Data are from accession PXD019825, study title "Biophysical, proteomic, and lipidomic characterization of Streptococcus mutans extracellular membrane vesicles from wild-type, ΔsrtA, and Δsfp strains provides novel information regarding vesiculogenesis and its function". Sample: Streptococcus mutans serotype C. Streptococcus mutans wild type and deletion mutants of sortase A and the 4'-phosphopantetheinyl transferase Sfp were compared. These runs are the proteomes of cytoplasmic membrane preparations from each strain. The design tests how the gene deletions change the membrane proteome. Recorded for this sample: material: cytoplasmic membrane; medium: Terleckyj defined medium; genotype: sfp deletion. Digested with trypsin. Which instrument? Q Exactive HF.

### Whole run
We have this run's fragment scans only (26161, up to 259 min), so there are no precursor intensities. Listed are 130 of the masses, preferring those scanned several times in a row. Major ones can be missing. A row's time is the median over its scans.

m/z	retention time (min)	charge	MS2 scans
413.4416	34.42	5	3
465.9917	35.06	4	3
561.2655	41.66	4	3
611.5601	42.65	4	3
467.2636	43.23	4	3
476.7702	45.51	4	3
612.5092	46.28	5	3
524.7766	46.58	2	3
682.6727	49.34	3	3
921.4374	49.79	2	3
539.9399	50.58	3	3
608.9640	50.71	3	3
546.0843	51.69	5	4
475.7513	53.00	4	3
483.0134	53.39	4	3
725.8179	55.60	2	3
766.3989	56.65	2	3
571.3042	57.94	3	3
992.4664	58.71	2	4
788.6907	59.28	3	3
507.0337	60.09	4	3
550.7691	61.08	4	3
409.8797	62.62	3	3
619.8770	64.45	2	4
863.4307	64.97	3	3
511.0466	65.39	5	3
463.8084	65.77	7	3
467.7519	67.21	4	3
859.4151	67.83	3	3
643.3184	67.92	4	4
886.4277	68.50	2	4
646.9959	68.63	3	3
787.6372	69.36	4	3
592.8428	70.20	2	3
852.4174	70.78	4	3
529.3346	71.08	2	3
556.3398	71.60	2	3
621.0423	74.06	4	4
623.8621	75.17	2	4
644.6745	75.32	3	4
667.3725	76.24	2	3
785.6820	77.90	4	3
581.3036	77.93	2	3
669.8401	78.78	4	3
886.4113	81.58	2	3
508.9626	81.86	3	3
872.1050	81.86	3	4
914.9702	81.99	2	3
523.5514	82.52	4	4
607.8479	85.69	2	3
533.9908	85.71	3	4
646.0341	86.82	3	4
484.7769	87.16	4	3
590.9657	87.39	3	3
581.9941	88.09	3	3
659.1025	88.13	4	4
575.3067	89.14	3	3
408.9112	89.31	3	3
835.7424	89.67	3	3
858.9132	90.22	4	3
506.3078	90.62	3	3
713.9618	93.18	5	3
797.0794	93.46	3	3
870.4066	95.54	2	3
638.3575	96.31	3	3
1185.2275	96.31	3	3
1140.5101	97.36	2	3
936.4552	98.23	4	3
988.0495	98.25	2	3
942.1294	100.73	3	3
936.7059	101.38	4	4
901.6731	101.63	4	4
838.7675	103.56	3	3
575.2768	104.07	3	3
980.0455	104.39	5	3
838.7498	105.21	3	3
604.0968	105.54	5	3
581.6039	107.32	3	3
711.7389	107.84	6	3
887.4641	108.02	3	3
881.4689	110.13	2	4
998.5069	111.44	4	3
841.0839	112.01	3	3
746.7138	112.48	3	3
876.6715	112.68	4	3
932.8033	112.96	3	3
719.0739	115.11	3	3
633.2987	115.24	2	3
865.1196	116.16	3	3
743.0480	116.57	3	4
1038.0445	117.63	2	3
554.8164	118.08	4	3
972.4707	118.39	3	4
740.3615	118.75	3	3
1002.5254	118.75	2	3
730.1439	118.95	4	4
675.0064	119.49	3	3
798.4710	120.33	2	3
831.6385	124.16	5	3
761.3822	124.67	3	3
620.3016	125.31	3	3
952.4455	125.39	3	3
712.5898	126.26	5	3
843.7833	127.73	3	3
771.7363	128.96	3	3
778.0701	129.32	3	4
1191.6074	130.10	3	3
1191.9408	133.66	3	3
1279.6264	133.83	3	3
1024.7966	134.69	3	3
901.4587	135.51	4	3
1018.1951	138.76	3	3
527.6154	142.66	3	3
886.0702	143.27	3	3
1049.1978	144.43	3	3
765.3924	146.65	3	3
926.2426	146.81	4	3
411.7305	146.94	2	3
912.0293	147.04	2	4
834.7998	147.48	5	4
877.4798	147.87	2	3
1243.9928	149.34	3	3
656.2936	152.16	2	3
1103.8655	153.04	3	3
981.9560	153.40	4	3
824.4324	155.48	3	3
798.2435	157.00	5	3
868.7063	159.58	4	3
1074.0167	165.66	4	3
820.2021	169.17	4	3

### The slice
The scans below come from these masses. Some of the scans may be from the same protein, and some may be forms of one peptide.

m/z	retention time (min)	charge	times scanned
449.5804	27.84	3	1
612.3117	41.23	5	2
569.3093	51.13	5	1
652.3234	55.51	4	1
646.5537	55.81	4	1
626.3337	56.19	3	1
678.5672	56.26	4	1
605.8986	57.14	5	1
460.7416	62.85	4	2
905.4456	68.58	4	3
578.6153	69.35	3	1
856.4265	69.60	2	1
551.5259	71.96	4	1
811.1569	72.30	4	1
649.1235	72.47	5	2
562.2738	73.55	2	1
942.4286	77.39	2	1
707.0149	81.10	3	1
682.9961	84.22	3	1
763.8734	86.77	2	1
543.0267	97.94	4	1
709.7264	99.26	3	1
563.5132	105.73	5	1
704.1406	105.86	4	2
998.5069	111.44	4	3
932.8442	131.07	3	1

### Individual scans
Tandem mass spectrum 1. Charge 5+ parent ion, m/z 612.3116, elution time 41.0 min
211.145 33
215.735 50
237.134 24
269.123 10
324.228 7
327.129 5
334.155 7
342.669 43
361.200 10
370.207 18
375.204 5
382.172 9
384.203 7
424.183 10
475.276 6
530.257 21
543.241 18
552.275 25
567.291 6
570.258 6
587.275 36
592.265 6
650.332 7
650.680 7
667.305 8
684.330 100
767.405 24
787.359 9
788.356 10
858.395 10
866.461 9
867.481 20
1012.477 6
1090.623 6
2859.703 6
Assignments: internal-PL (211.145) | b2 (237.134) | internal-PNG (269.123) | internal-PLL (324.228) | internal-PND (327.129) | y6-NH3²⁺ (334.155) | y6²⁺ (342.669) | b7-H2O²⁺ (375.204) | b7²⁺ (384.203) | internal-PPND (424.183) | internal-PNGHH (543.241) | internal-PPNDK (552.275) | b5 (567.291) | y5-NH3 (570.258) | y5 (587.275) | b6-H2O (650.332) | y6-NH3 (667.305) | y6 (684.330) | b7 (767.405) | b10 (1090.623)
Best candidate: HVSKDTVPLLPNGHHPAFPGNGTPPNDKN
How sure: 60%
Other possibilities: -

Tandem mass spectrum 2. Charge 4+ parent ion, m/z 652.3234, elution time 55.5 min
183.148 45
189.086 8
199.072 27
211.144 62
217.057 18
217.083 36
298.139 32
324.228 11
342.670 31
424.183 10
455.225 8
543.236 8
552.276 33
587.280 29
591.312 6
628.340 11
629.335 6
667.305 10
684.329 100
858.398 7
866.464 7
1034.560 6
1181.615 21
Assignments: internal-PL-CO (183.148) | a2 (189.086) | b2-H2O (199.072) | internal-PL (211.144) | b2 (217.083) | b3-H2O (298.139) | internal-PLL (324.228) | y6²⁺ (342.670) | internal-PPND (424.183) | internal-PNDK (455.225) | internal-PPNDK (552.276) | y5 (587.280) | b11²⁺ (591.312) | y6-NH3 (667.305) | y6 (684.329) | b11 (1181.615)
Best candidate: DTVPLLPNGHHPAFPGNGTPPNDKN
How sure: 60%
Other possibilities: -

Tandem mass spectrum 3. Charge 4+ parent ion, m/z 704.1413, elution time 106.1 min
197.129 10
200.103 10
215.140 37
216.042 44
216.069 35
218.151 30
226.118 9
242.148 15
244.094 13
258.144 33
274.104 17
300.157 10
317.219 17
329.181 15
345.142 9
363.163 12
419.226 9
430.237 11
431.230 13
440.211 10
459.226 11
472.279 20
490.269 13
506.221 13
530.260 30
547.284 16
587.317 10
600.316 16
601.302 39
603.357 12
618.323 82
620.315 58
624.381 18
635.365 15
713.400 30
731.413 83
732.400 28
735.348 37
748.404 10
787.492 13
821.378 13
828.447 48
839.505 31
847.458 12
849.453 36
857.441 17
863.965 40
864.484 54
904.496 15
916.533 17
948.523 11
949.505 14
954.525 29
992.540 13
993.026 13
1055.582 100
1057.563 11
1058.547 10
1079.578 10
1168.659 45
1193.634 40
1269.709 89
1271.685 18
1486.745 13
Assignments: internal-TI-H2O (197.129) | b2 (200.103) | internal-TI (215.140) | y2 (218.151) | internal-GLA (242.148) | internal-AGD (244.094) | internal-SGL (258.144) | internal-GDT (274.104) | y3 (317.219) | internal-SGLA (329.181) | internal-AGDT (345.142) | b3 (363.163) | internal-AYIA (419.226) | b4-NH3 (459.226) | b5-NH3 (530.260) | b5 (547.284) | b6-H2O (600.316) | b6-NH3 (601.302) | b6 (618.323) | y6 (624.381) | y12²⁺ (635.365) | b7-H2O (713.400) | b7 (731.413) | y16²⁺ (828.447) | y8 (839.505) | y17²⁺ (863.965) | y9 (954.525) | y20²⁺ (992.540) | y10 (1055.582) | y11 (1168.659) | y12 (1269.709)
Best candidate: QAYIAAIVSGLAGDTITITDSKGHIVAK
How sure: 99%
Other possibilities: -

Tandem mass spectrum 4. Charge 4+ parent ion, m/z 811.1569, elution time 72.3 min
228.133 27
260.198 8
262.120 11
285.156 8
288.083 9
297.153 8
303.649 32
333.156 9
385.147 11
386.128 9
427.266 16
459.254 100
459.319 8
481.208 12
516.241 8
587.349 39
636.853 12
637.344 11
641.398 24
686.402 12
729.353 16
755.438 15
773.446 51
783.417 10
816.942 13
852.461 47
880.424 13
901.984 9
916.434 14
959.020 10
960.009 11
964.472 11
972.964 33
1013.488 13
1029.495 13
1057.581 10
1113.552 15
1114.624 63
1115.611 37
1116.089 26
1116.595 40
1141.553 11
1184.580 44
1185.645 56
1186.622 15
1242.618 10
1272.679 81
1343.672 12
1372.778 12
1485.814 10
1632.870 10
Assignments: y2 (260.198) | internal-GDD (288.083) | b3-NH3 (297.153) | b4 (427.266) | b6 (641.398) | b7 (755.438) | y15²⁺ (880.424) | y17²⁺ (972.964) | y9 (1013.488) | y18²⁺ (1029.495) | b11 (1113.552) | b12 (1184.580) | y11 (1242.618) | y12 (1343.672)
Best candidate: KGQITINAGDDAINATEWTTKDDADLSHLK
How sure: 90%
Other possibilities: -

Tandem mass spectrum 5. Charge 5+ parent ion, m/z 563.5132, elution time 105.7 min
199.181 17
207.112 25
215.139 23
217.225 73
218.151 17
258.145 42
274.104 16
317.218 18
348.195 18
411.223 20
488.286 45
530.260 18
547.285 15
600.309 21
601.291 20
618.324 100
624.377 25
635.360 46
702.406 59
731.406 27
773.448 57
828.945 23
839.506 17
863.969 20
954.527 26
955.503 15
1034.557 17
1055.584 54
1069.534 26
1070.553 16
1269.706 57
Same neutral mass as scan 3, in a different charge state and at about the same time. Shared peaks include scan 3's y3, y6, y8, y9, y10, y12, y12²⁺ and y17²⁺.
Assignments: internal-TI (215.139) | y2 (218.151) | internal-SGL (258.145) | internal-GDT (274.104) | y3 (317.218) | b5-NH3 (530.260) | b5 (547.285) | b6-H2O (600.309) | b6-NH3 (601.291) | b6 (618.324) | y6 (624.377) | y12²⁺ (635.360) | b7 (731.406) | y8 (839.506) | y17²⁺ (863.969) | y9 (954.527) | y10 (1055.584) | y12 (1269.706)
Best candidate: QAYIAAIVSGLAGDTITITDSKGHIVAK
How sure: 90%
Other possibilities: -

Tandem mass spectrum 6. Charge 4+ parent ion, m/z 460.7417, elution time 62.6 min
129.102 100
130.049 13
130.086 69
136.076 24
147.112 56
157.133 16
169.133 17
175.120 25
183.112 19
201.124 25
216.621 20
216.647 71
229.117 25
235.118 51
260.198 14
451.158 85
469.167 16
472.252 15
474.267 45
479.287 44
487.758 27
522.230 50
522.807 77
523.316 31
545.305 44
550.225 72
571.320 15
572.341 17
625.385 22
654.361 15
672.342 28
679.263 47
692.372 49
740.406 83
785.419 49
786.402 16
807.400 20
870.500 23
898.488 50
Assignments: y1-H2O (129.102) | y1-NH3 (130.086) | y1 (147.112) | y2 (260.198) | b4-H2O (451.158) | b4 (469.167) | y8²⁺ (479.287) | y9²⁺ (522.807) | b5-H2O (550.225) | y10²⁺ (572.341) | b6-H2O (679.263)
Best candidate: ESHDVEVSALRDELLK
How sure: 90%
Other possibilities: -

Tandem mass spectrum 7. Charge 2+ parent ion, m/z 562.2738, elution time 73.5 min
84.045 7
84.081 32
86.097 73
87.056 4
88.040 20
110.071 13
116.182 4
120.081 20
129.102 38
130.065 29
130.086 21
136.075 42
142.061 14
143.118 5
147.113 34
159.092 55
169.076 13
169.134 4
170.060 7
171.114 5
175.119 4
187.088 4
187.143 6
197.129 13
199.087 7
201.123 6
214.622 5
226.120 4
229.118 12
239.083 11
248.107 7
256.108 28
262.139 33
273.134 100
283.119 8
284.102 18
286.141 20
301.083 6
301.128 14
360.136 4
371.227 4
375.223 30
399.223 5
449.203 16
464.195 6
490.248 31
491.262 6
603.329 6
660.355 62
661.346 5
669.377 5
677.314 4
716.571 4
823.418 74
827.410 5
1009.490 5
Assignments: immonium K-NH3 (84.081) | immonium L/I (86.097) | a1 (87.056) | immonium D (88.040) | y1-H2O (129.102) | y1-NH3 (130.086) | immonium Y (136.075) | internal-GI-CO (143.118) | y1 (147.113) | immonium W (159.092) | internal-GI (171.114) | internal-ID-CO (201.123) | internal-ID (229.118) | y2 (262.139) | a2 (273.134) | b2-H2O (283.119) | b2-NH3 (284.102) | internal-GID (286.141) | b2 (301.128) | y3 (375.223) | internal-GIDL (399.223) | internal-YGID (449.203) | b3 (464.195) | y4 (490.248) | y5 (603.329) | y6 (660.355) | y7 (823.418) | y8 (1009.490)
Best candidate: NWYGIDLDK
How sure: 99%
Other possibilities: -

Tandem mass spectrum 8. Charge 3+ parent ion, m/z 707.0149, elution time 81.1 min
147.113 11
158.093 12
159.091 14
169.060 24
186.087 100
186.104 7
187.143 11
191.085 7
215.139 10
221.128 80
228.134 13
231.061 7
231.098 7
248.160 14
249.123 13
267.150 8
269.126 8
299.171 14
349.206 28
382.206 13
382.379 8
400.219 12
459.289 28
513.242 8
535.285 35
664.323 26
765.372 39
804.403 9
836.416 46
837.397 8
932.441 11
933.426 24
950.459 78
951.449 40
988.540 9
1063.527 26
Assignments: y1 (147.113) | a2 (158.093) | immonium W (159.091) | b2-NH3 (169.060) | b2 (186.087) | internal-IT-CO (187.143) | internal-IT (215.139) | internal-IN (228.134) | internal-DD (231.061) | internal-TE (231.098) | y2 (248.160) | b3 (299.171) | y3 (349.206) | b4-H2O (382.206) | b4 (400.219) | y4 (535.285) | y5 (664.323) | y6 (765.372) | y7 (836.416) | y8-H2O (932.441) | y8-NH3 (933.426) | y8 (950.459) | y9 (1063.527)
Best candidate: GQITINAGDDAINATEWTTK
How sure: 99%
Other possibilities: -

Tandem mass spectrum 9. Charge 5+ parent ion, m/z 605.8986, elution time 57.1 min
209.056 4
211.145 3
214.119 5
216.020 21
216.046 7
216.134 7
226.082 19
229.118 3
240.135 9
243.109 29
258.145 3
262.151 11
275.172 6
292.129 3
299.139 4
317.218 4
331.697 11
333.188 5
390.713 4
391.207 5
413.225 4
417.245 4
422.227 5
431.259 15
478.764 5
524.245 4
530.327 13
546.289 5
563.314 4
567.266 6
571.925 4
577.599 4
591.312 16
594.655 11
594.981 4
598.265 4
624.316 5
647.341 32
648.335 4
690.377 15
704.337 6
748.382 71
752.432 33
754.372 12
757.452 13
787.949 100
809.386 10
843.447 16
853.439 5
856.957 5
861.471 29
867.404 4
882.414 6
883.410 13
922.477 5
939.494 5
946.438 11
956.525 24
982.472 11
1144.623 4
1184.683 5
Assignments: y2-NH3 (258.145) | y2 (275.172) | a5 (563.314) | y4 (567.266) | b5 (591.312) | b11²⁺ (647.341) | b6 (690.377) | y5 (704.337) | b7 (853.439) | y7 (946.438) | b17-NH3²⁺ (982.472)
Best candidate: VSKEFVYQAIQHSDQYGVNQHYEKQ
How sure: 90%
Other possibilities: -
Apparently also in the isolation window: NQAYRPLLLTTDNGIK (3+), giving b2 (243.109) | y3 (317.218) | y4 (431.259) | y5 (546.289) | y7 (748.382) | b7 (843.447) | b8 (956.525) | y11 (1184.683)

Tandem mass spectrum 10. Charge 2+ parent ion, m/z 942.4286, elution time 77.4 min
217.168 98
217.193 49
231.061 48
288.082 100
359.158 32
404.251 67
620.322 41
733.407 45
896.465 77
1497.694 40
Assignments: b2 (231.061) | b3 (288.082) | internal-GVDS (359.158) | y4 (404.251) | y6 (620.322) | y7 (733.407) | y8 (896.465) | y14 (1497.694)
Best candidate: DDGVDSN(+0.98)GNLYITDGSLK
How sure: 80%
Other possibilities: DDGVDSNGN(+0.98)LYITDGSLK [10%]

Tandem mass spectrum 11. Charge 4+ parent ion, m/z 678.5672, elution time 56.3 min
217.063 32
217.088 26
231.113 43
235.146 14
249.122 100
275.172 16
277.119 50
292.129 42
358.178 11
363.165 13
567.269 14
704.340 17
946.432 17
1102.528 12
Compared with scan 9, this peptide measures about 314.22 Da lighter. Recurring here: scan 9's y2, y4, y5 and y7.
Assignments: a2 (249.122) | y2 (275.172) | b2 (277.119) | internal-YQ (292.129) | b3-H2O (358.178) | internal-YQA (363.165) | y4 (567.269) | y5 (704.340) | y7 (946.432) | y9 (1102.528)
Best candidate: EFVYQAIQHSDQYGVNQHYEKQ
How sure: 90%
Other possibilities: -

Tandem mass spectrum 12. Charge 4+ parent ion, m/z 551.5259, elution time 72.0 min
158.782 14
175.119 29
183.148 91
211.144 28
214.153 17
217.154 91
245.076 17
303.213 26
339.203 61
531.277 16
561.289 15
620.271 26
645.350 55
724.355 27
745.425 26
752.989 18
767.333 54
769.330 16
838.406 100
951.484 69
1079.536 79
Assignments: y1 (175.119) | internal-PL-CO (183.148) | internal-PL (211.144) | y2 (303.213) | internal-PLQ (339.203) | y8-H2O²⁺ (531.277) | y4 (561.289) | b6 (620.271) | y10²⁺ (645.350) | y5 (724.355) | b7 (767.333) | y6 (838.406) | y7 (951.484) | y8 (1079.536)
Best candidate: KMSTGDFFPLQINYEEKR
How sure: 99%
Other possibilities: -

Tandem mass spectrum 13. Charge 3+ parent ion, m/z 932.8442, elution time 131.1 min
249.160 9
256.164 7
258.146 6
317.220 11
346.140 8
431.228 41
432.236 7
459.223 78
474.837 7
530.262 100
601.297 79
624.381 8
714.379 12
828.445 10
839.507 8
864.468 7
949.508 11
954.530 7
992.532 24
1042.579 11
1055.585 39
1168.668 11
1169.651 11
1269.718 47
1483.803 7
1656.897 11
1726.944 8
Against scan 5, the neutral mass is about 17.02 Da lighter. The peaks in common include that scan's y3, y6, y8, y9, y10 and y12. Moved by the same mass: that scan's b5 to 530.262, b6 to 601.297, b7 to 714.379.
Assignments: internal-IAA (256.164) | internal-SGL (258.146) | y3 (317.220) | b3 (346.140) | a4 (431.228) | b4 (459.223) | b5 (530.262) | b6 (601.297) | y6 (624.381) | b7 (714.379) | y16²⁺ (828.445) | y8 (839.507) | y9 (954.530) | y20²⁺ (992.532) | y10 (1055.585) | y11 (1168.668) | y24²⁺ (1169.651) | y12 (1269.718) | y17 (1726.944)
Best candidate: (-17.03)-QAYIAAIVSGLAGDTITITDSKGHIVAK
How sure: 99%
Other possibilities: -

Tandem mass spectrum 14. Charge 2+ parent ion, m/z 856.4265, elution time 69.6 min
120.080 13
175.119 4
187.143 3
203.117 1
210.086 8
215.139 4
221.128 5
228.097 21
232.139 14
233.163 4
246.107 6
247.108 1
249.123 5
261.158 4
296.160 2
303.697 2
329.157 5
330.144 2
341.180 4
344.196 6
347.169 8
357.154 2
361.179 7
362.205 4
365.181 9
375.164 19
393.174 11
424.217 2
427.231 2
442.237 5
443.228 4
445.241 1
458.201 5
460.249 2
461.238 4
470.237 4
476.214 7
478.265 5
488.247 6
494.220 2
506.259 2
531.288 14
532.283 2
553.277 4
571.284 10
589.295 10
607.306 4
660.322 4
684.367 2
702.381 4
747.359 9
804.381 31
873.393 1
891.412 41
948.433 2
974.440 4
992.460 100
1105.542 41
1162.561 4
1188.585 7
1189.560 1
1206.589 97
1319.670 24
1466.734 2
Assignments: immonium F (120.080) | y1 (175.119) | internal-IT-CO (187.143) | internal-IT (215.139) | internal-TF-CO (221.128) | b3-H2O (228.097) | y2 (232.139) | internal-FI-CO (233.163) | b3 (246.107) | internal-TF (249.123) | internal-FI (261.158) | internal-TFI-H2O (344.196) | y3 (361.179) | internal-TFI (362.205) | a4 (365.181) | b4-H2O (375.164) | b4 (393.174) | a5 (478.265) | b5-H2O (488.247) | b5 (506.259) | y5 (531.288) | y11²⁺ (553.277) | b6-H2O (589.295) | b6 (607.306) | y6 (660.322) | b7-H2O (702.381) | y7 (747.359) | y8 (804.381) | y9-H2O (873.393) | y9 (891.412) | y10-H2O (974.440) | y10 (992.460) | y11 (1105.542) | y12-H2O (1188.585) | y12-NH3 (1189.560) | y12 (1206.589) | y13 (1319.670) | y14 (1466.734)
Best candidate: GSTFITITSGSEGIEGR
How sure: 99%
Other possibilities: -

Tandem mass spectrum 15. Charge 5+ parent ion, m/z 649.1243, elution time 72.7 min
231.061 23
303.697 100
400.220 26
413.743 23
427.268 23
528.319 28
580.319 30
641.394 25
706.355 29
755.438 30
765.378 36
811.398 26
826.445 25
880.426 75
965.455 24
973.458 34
Same neutral mass as scan 4, at another charge and at about the same time. Recurring here: scan 4's b4, b6, b7 and y15²⁺.
Assignments: internal-DD (231.061) | internal-GQIT (400.220) | b8²⁺ (413.743) | b4 (427.268) | b5 (528.319) | b6 (641.394) | b14²⁺ (706.355) | b7 (755.438) | y13²⁺ (765.378) | y15²⁺ (880.426)
Best candidate: KGQITINAGDDAINATEWTTKDDADLSHLK
How sure: 90%
Other possibilities: -

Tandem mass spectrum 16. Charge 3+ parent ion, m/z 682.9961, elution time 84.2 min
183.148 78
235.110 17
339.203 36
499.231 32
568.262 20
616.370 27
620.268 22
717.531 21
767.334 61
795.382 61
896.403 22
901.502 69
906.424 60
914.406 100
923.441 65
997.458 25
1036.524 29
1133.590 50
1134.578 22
Against scan 12, this peptide measures about 156.11 Da lighter. Shared peaks include that scan's b6 and b7. Moved by the same mass: that scan's y7 to 795.382 (y6 here), y8 to 923.441 (y7 here).
Assignments: internal-PLQ (339.203) | y4 (568.262) | b6 (620.268) | b7 (767.334) | y6 (795.382) | y7-NH3 (906.424) | b8 (914.406) | y7 (923.441) | y8 (1036.524)
Best candidate: KMSTGDFFPLQINYEEK
How sure: 90%
Other possibilities: -

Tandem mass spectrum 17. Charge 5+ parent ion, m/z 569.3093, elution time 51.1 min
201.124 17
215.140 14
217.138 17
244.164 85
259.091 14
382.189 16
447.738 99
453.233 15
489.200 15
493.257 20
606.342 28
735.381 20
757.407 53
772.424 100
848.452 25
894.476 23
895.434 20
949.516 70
Assignments: b2 (201.124) | y5 (493.257) | y6 (606.342) | y7 (735.381) | y8 (848.452) | y17-H2O²⁺ (894.476) | y9 (949.516)
Best candidate: VTSTAGHAIKANSLEADKVTLELSSTAK
How sure: 60%
Other possibilities: -

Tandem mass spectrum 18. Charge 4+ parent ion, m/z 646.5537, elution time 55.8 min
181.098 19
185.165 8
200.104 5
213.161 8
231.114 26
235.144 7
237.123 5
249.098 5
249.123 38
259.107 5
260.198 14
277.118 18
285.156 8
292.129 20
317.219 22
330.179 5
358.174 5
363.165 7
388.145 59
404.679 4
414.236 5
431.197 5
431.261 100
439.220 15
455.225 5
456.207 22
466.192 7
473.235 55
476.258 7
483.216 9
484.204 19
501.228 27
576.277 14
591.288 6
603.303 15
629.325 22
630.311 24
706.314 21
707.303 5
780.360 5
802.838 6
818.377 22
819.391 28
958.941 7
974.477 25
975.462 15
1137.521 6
Compared with scan 11, the neutral mass is about 128.05 Da lighter. The peaks in common include that scan's b2. Moved by the same mass: that scan's y4 to 439.220 (y3 here), y5 to 576.277 (y4 here), y7 to 818.377 (y6 here), y9 to 974.477 (y8 here).
Assignments: a2 (249.123) | b2-H2O (259.107) | b2 (277.118) | b3-H2O (358.174) | y3 (439.220) | y4 (576.277) | y6 (818.377) | y16²⁺ (958.941) | y8 (974.477) | y9 (1137.521)
Best candidate: EFVYQAIQHSDQYGVNQHYEK
How sure: 90%
Other possibilities: -

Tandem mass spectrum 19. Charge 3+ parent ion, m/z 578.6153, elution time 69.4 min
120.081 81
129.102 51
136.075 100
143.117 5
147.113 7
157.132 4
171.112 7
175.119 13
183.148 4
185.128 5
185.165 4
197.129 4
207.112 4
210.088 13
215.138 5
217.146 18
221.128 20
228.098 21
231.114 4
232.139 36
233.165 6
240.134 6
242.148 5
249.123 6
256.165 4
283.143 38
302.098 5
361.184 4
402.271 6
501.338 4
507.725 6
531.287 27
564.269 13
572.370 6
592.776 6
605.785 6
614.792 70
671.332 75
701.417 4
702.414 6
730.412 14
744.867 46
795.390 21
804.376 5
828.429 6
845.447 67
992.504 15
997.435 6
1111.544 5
Relative to scan 14, the neutral mass is about 21.99 Da heavier. Shared peaks include scan 14's y1, y2, y3 and y5. Shifted by that mass, divided by the ion's charge: that scan's y11²⁺ to 564.269.
Assignments: immonium F (120.081) | internal-GI-CO (143.117) | internal-GI (171.112) | y1 (175.119) | internal-IT-H2O (197.129) | internal-IT (215.138) | internal-TF-CO (221.128) | b3-H2O (228.098) | internal-TF-H2O (231.114) | y2 (232.139) | internal-TF (249.123) | y3 (361.184) | y10²⁺ (507.725) | y5 (531.287) | y11²⁺ (564.269) | y12-H2O²⁺ (605.785) | y12²⁺ (614.792) | y13²⁺ (671.332) | y14²⁺ (744.867) | y15²⁺ (795.390)
Best candidate: GSTFITITSGSEGIEGR with a sodium ion in place of a proton (+21.982 Da); the site is not settled
How sure: 90%
Other possibilities: -

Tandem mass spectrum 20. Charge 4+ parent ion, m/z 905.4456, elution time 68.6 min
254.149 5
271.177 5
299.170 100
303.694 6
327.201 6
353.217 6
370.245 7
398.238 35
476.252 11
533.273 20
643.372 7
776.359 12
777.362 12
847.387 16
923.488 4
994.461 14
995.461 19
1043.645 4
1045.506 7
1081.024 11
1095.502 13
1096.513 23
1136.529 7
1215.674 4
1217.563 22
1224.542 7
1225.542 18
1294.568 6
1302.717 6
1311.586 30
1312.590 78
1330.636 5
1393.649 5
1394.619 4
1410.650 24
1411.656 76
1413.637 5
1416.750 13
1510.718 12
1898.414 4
Assignments: b6 (643.372) | y17²⁺ (923.488) | y9 (1043.645) | b10 (1045.506) | y20²⁺ (1081.024) | y21-NH3²⁺ (1136.529) | y11 (1215.674) | b12 (1217.563) | y12 (1302.717) | b13 (1330.636) | y13 (1416.750)
Best candidate: KSNVTISAEDDGIQAEDNTDVNSGDIQIKDSIVK
How sure: 90%
Other possibilities: -
Apparently also in the isolation window: ANLVVSETFANEGPTMK (2+), giving b3 (299.170) | b4 (398.238) | y4 (476.252) | y5 (533.273) | y7 (776.359) | y8 (847.387) | y9 (994.461) | y10 (1095.502) | y11 (1224.542) | y12 (1311.586) | y13 (1410.650)

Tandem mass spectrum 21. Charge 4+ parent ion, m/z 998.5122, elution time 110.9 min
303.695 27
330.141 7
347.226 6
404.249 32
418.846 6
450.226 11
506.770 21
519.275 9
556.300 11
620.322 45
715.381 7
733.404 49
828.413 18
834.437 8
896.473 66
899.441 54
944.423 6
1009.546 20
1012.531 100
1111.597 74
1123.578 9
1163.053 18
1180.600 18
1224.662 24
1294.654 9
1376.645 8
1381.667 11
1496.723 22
Assignments: internal-SGAN (330.141) | y3 (347.226) | y4 (404.249) | b8²⁺ (450.226) | b9²⁺ (506.770) | y5 (519.275) | b10²⁺ (556.300) | y6 (620.322) | y7 (733.404) | b7 (828.413) | y8 (896.473) | b8 (899.441) | y9 (1009.546) | b9 (1012.531) | b10 (1111.597) | y10 (1123.578) | y23²⁺ (1163.053) | y11 (1180.600) | b11 (1224.662) | y12 (1294.654) | y14 (1496.723)
Best candidate: KDIENEVAIVISGANISGIGKDDGVDSNGNLYITDGSLK
How sure: 90%
Other possibilities: -

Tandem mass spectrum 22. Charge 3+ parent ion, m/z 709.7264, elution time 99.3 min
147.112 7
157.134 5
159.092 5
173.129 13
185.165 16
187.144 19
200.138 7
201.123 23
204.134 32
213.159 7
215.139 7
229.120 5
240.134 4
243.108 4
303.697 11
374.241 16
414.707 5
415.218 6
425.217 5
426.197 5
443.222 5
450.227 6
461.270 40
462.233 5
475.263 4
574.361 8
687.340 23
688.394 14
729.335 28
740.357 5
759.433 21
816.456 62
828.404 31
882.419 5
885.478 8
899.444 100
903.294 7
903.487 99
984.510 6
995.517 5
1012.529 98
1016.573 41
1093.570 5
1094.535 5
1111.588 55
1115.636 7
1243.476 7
Against scan 21, the neutral mass is about 1863.86 Da lighter. Shared peaks include scan 21's b7, b8, b8²⁺, b9 and b10.
Assignments: y1 (147.112) | internal-IS-CO (173.129) | internal-IV-CO (185.165) | internal-IS (201.123) | y2 (204.134) | internal-IV (213.159) | internal-DI (229.120) | internal-GAN (243.108) | y4 (374.241) | b7²⁺ (414.707) | b8²⁺ (450.227) | y5 (461.270) | y6 (574.361) | y7 (688.394) | b6 (729.335) | y8 (759.433) | y9 (816.456) | b7 (828.404) | b8-NH3 (882.419) | y10-H2O (885.478) | b8 (899.444) | y10 (903.487) | b9 (1012.529) | y11 (1016.573) | b10 (1111.588) | y12 (1115.636)
Best candidate: KDIENEVAIVISGANISGIGK
How sure: 99%
Other possibilities: -

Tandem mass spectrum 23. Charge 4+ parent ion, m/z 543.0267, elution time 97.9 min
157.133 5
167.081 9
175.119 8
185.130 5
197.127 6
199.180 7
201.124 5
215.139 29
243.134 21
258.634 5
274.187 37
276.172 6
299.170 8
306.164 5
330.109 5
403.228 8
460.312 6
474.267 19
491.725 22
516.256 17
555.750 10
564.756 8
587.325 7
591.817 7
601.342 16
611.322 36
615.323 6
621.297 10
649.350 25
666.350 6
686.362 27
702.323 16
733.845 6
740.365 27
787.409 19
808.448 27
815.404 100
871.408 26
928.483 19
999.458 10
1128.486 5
Assignments: y1 (175.119) | internal-EI-CO (215.139) | internal-EI (243.134) | b4²⁺ (258.634) | y2 (274.187) | y5²⁺ (306.164) | y3 (403.228) | y4 (474.267) | y8-NH3²⁺ (491.725) | b4 (516.256) | y9-H2O²⁺ (555.750) | y9²⁺ (564.756) | y5 (611.322) | b5 (615.323) | y10²⁺ (621.297) | b6 (686.362) | y12-NH3²⁺ (733.845) | y6 (740.365) | a7 (787.409) | b7 (815.404) | y7 (871.408) | b8 (928.483) | y8 (999.458)
Best candidate: IMRDVAEILEQMEHAEVR
How sure: 99%
Other possibilities: -

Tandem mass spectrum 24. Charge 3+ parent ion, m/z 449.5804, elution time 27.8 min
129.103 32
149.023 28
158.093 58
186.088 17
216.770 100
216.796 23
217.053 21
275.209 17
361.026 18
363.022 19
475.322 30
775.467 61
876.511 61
Assignments: y1-H2O (129.103) | y2 (275.209) | y4 (475.322) | y7 (775.467) | y8 (876.511)
Best candidate: DGINATSNVSIKK
How sure: 90%
Other possibilities: -

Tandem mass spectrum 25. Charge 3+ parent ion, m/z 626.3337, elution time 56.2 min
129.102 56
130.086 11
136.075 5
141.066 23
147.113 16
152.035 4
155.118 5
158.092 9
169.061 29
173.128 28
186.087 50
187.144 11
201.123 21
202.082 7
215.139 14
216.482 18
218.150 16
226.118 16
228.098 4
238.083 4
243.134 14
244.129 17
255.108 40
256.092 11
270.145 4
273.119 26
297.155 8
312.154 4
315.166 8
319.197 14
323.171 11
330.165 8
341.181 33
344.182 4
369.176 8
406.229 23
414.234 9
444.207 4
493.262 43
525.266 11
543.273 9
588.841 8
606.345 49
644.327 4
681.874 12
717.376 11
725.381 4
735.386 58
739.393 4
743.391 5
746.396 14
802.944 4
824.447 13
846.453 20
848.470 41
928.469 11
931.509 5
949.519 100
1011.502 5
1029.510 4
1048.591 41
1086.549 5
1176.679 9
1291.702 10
Assignments: y1-H2O (129.102) | y1-NH3 (130.086) | y1 (147.113) | a2 (158.092) | b2-NH3 (169.061) | b2 (186.087) | internal-TL-CO (187.144) | y2-NH3 (201.123) | internal-NS (202.082) | internal-TL (215.139) | y2 (218.150) | internal-LE (243.134) | internal-DK (244.129) | b3-H2O (255.108) | b3-NH3 (256.092) | b3 (273.119) | internal-NSL-H2O (297.155) | internal-SLE-H2O (312.154) | internal-NSL (315.166) | y3 (319.197) | internal-SLE (330.165) | internal-TLE (344.182) | b4-NH3 (369.176) | y4 (406.229) | internal-ADKV (414.234) | internal-NSLE (444.207) | y5 (493.262) | y11²⁺ (588.841) | y6 (606.345) | y13²⁺ (681.874) | y7-H2O (717.376) | y7 (735.386) | y14²⁺ (746.396) | y15²⁺ (802.944) | y16²⁺ (846.453) | y8 (848.470) | b9 (928.469) | y9-H2O (931.509) | y9 (949.519) | b10-H2O (1011.502) | b10 (1029.510) | y10 (1048.591) | y11 (1176.679) | y12 (1291.702)
Best candidate: ANSLEADKVTLELSSTAK
How sure: 99%
Other possibilities: -

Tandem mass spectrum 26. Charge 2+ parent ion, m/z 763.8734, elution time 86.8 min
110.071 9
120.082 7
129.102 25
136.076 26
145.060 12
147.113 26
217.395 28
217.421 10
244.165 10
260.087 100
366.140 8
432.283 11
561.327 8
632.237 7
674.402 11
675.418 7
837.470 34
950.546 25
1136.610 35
Assignments: y1-H2O (129.102) | immonium Y (136.076) | b2 (145.060) | y1 (147.113) | b3 (260.087) | y4 (432.283) | y5 (561.327) | y6 (674.402) | y7 (837.470) | y8 (950.546) | y10 (1136.610)
Best candidate: SGDMGELYLETALK
How sure: 99%
Other possibilities: -

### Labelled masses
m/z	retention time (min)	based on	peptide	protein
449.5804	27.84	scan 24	DGINATSNVSIKK	Carbohydrate-binding domain-containing protein (Q8DWI5)
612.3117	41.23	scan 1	HVSKDTVPLLPNGHHPAFPGNGTPPNDKN (uncertain)	Carbohydrate-binding domain-containing protein (Q8DWI5), if the peptide is right
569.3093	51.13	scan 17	VTSTAGHAIKANSLEADKVTLELSSTAK (uncertain)	Carbohydrate-binding domain-containing protein (Q8DWI5), if the peptide is right
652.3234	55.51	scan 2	DTVPLLPNGHHPAFPGNGTPPNDKN (uncertain)	Carbohydrate-binding domain-containing protein (Q8DWI5), if the peptide is right
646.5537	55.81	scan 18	EFVYQAIQHSDQYGVNQHYEK	thiD
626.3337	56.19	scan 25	ANSLEADKVTLELSSTAK	Carbohydrate-binding domain-containing protein (Q8DWI5)
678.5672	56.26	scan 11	EFVYQAIQHSDQYGVNQHYEKQ	thiD
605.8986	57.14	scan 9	VSKEFVYQAIQHSDQYGVNQHYEKQ	thiD
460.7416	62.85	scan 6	ESHDVEVSALRDELLK	thiD
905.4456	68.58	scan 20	KSNVTISAEDDGIQAEDNTDVNSGDIQIKDSIVK	Carbohydrate-binding domain-containing protein (Q8DWI5)
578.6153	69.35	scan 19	GSTFITITSGSEGIEGR, carrying a sodium ion in place of a proton (+21.982 Da) at an undetermined site	Carbohydrate-binding domain-containing protein (Q8DWI5)
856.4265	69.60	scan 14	GSTFITITSGSEGIEGR	Carbohydrate-binding domain-containing protein (Q8DWI5)
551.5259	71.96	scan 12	KMSTGDFFPLQINYEEKR	pnp
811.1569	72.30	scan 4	KGQITINAGDDAINATEWTTKDDADLSHLK	Carbohydrate-binding domain-containing protein (Q8DWI5)
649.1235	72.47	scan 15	KGQITINAGDDAINATEWTTKDDADLSHLK	Carbohydrate-binding domain-containing protein (Q8DWI5)
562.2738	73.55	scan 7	NWYGIDLDK	Type-2 restriction enzyme (Q8DVI2)
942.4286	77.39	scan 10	DDGVDSN(+0.98)GNLYITDGSLK (uncertain)	Carbohydrate-binding domain-containing protein (Q8DWI5)
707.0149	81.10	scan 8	GQITINAGDDAINATEWTTK	Carbohydrate-binding domain-containing protein (Q8DWI5)
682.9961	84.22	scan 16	KMSTGDFFPLQINYEEK	pnp
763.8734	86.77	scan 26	SGDMGELYLETALK	Type-2 restriction enzyme (Q8DVI2)
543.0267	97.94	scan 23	IMRDVAEILEQMEHAEVR	pnp
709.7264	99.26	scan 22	KDIENEVAIVISGANISGIGK	Carbohydrate-binding domain-containing protein (Q8DWI5)
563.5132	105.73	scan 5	QAYIAAIVSGLAGDTITITDSKGHIVAK	Carbohydrate-binding domain-containing protein (Q8DWI5)
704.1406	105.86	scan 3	QAYIAAIVSGLAGDTITITDSKGHIVAK	Carbohydrate-binding domain-containing protein (Q8DWI5)
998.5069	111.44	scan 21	KDIENEVAIVISGANISGIGKDDGVDSNGNLYITDGSLK	Carbohydrate-binding domain-containing protein (Q8DWI5)
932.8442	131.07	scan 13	(-17.03)-QAYIAAIVSGLAGDTITITDSKGHIVAK	Carbohydrate-binding domain-containing protein (Q8DWI5)

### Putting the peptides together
- Scans 3, 4, 5, 8, 10, 13, 14, 15, 19, 20, 21, 22, 24 and 25: 10 peptides of Carbohydrate-binding domain-containing protein (SMU_63c, Q8DWI5). These scans cover residues 293-356, 374-390, 396-425, 429-467 and 509-536 of its 613 residues. Scans 1, 2 and 17 may belong here too.
- Scans 6, 9, 11 and 18: 4 peptides of pyridoxal kinase (thiD, Q8DWH0). These scans cover residues 110-125 and 231-255 of its 255 residues.
- Scans 7 and 26: 2 peptides of Type-2 restriction enzyme (SMU_506, Q8DVI2). These scans cover residues 173-186 and 207-215 of its 312 residues.
- Scans 12, 16 and 23: 3 peptides of Polyribonucleotide nucleotidyltransferase (pnp, Q8DWB2). These scans cover residues 48-65 and 292-309 of its 730 residues.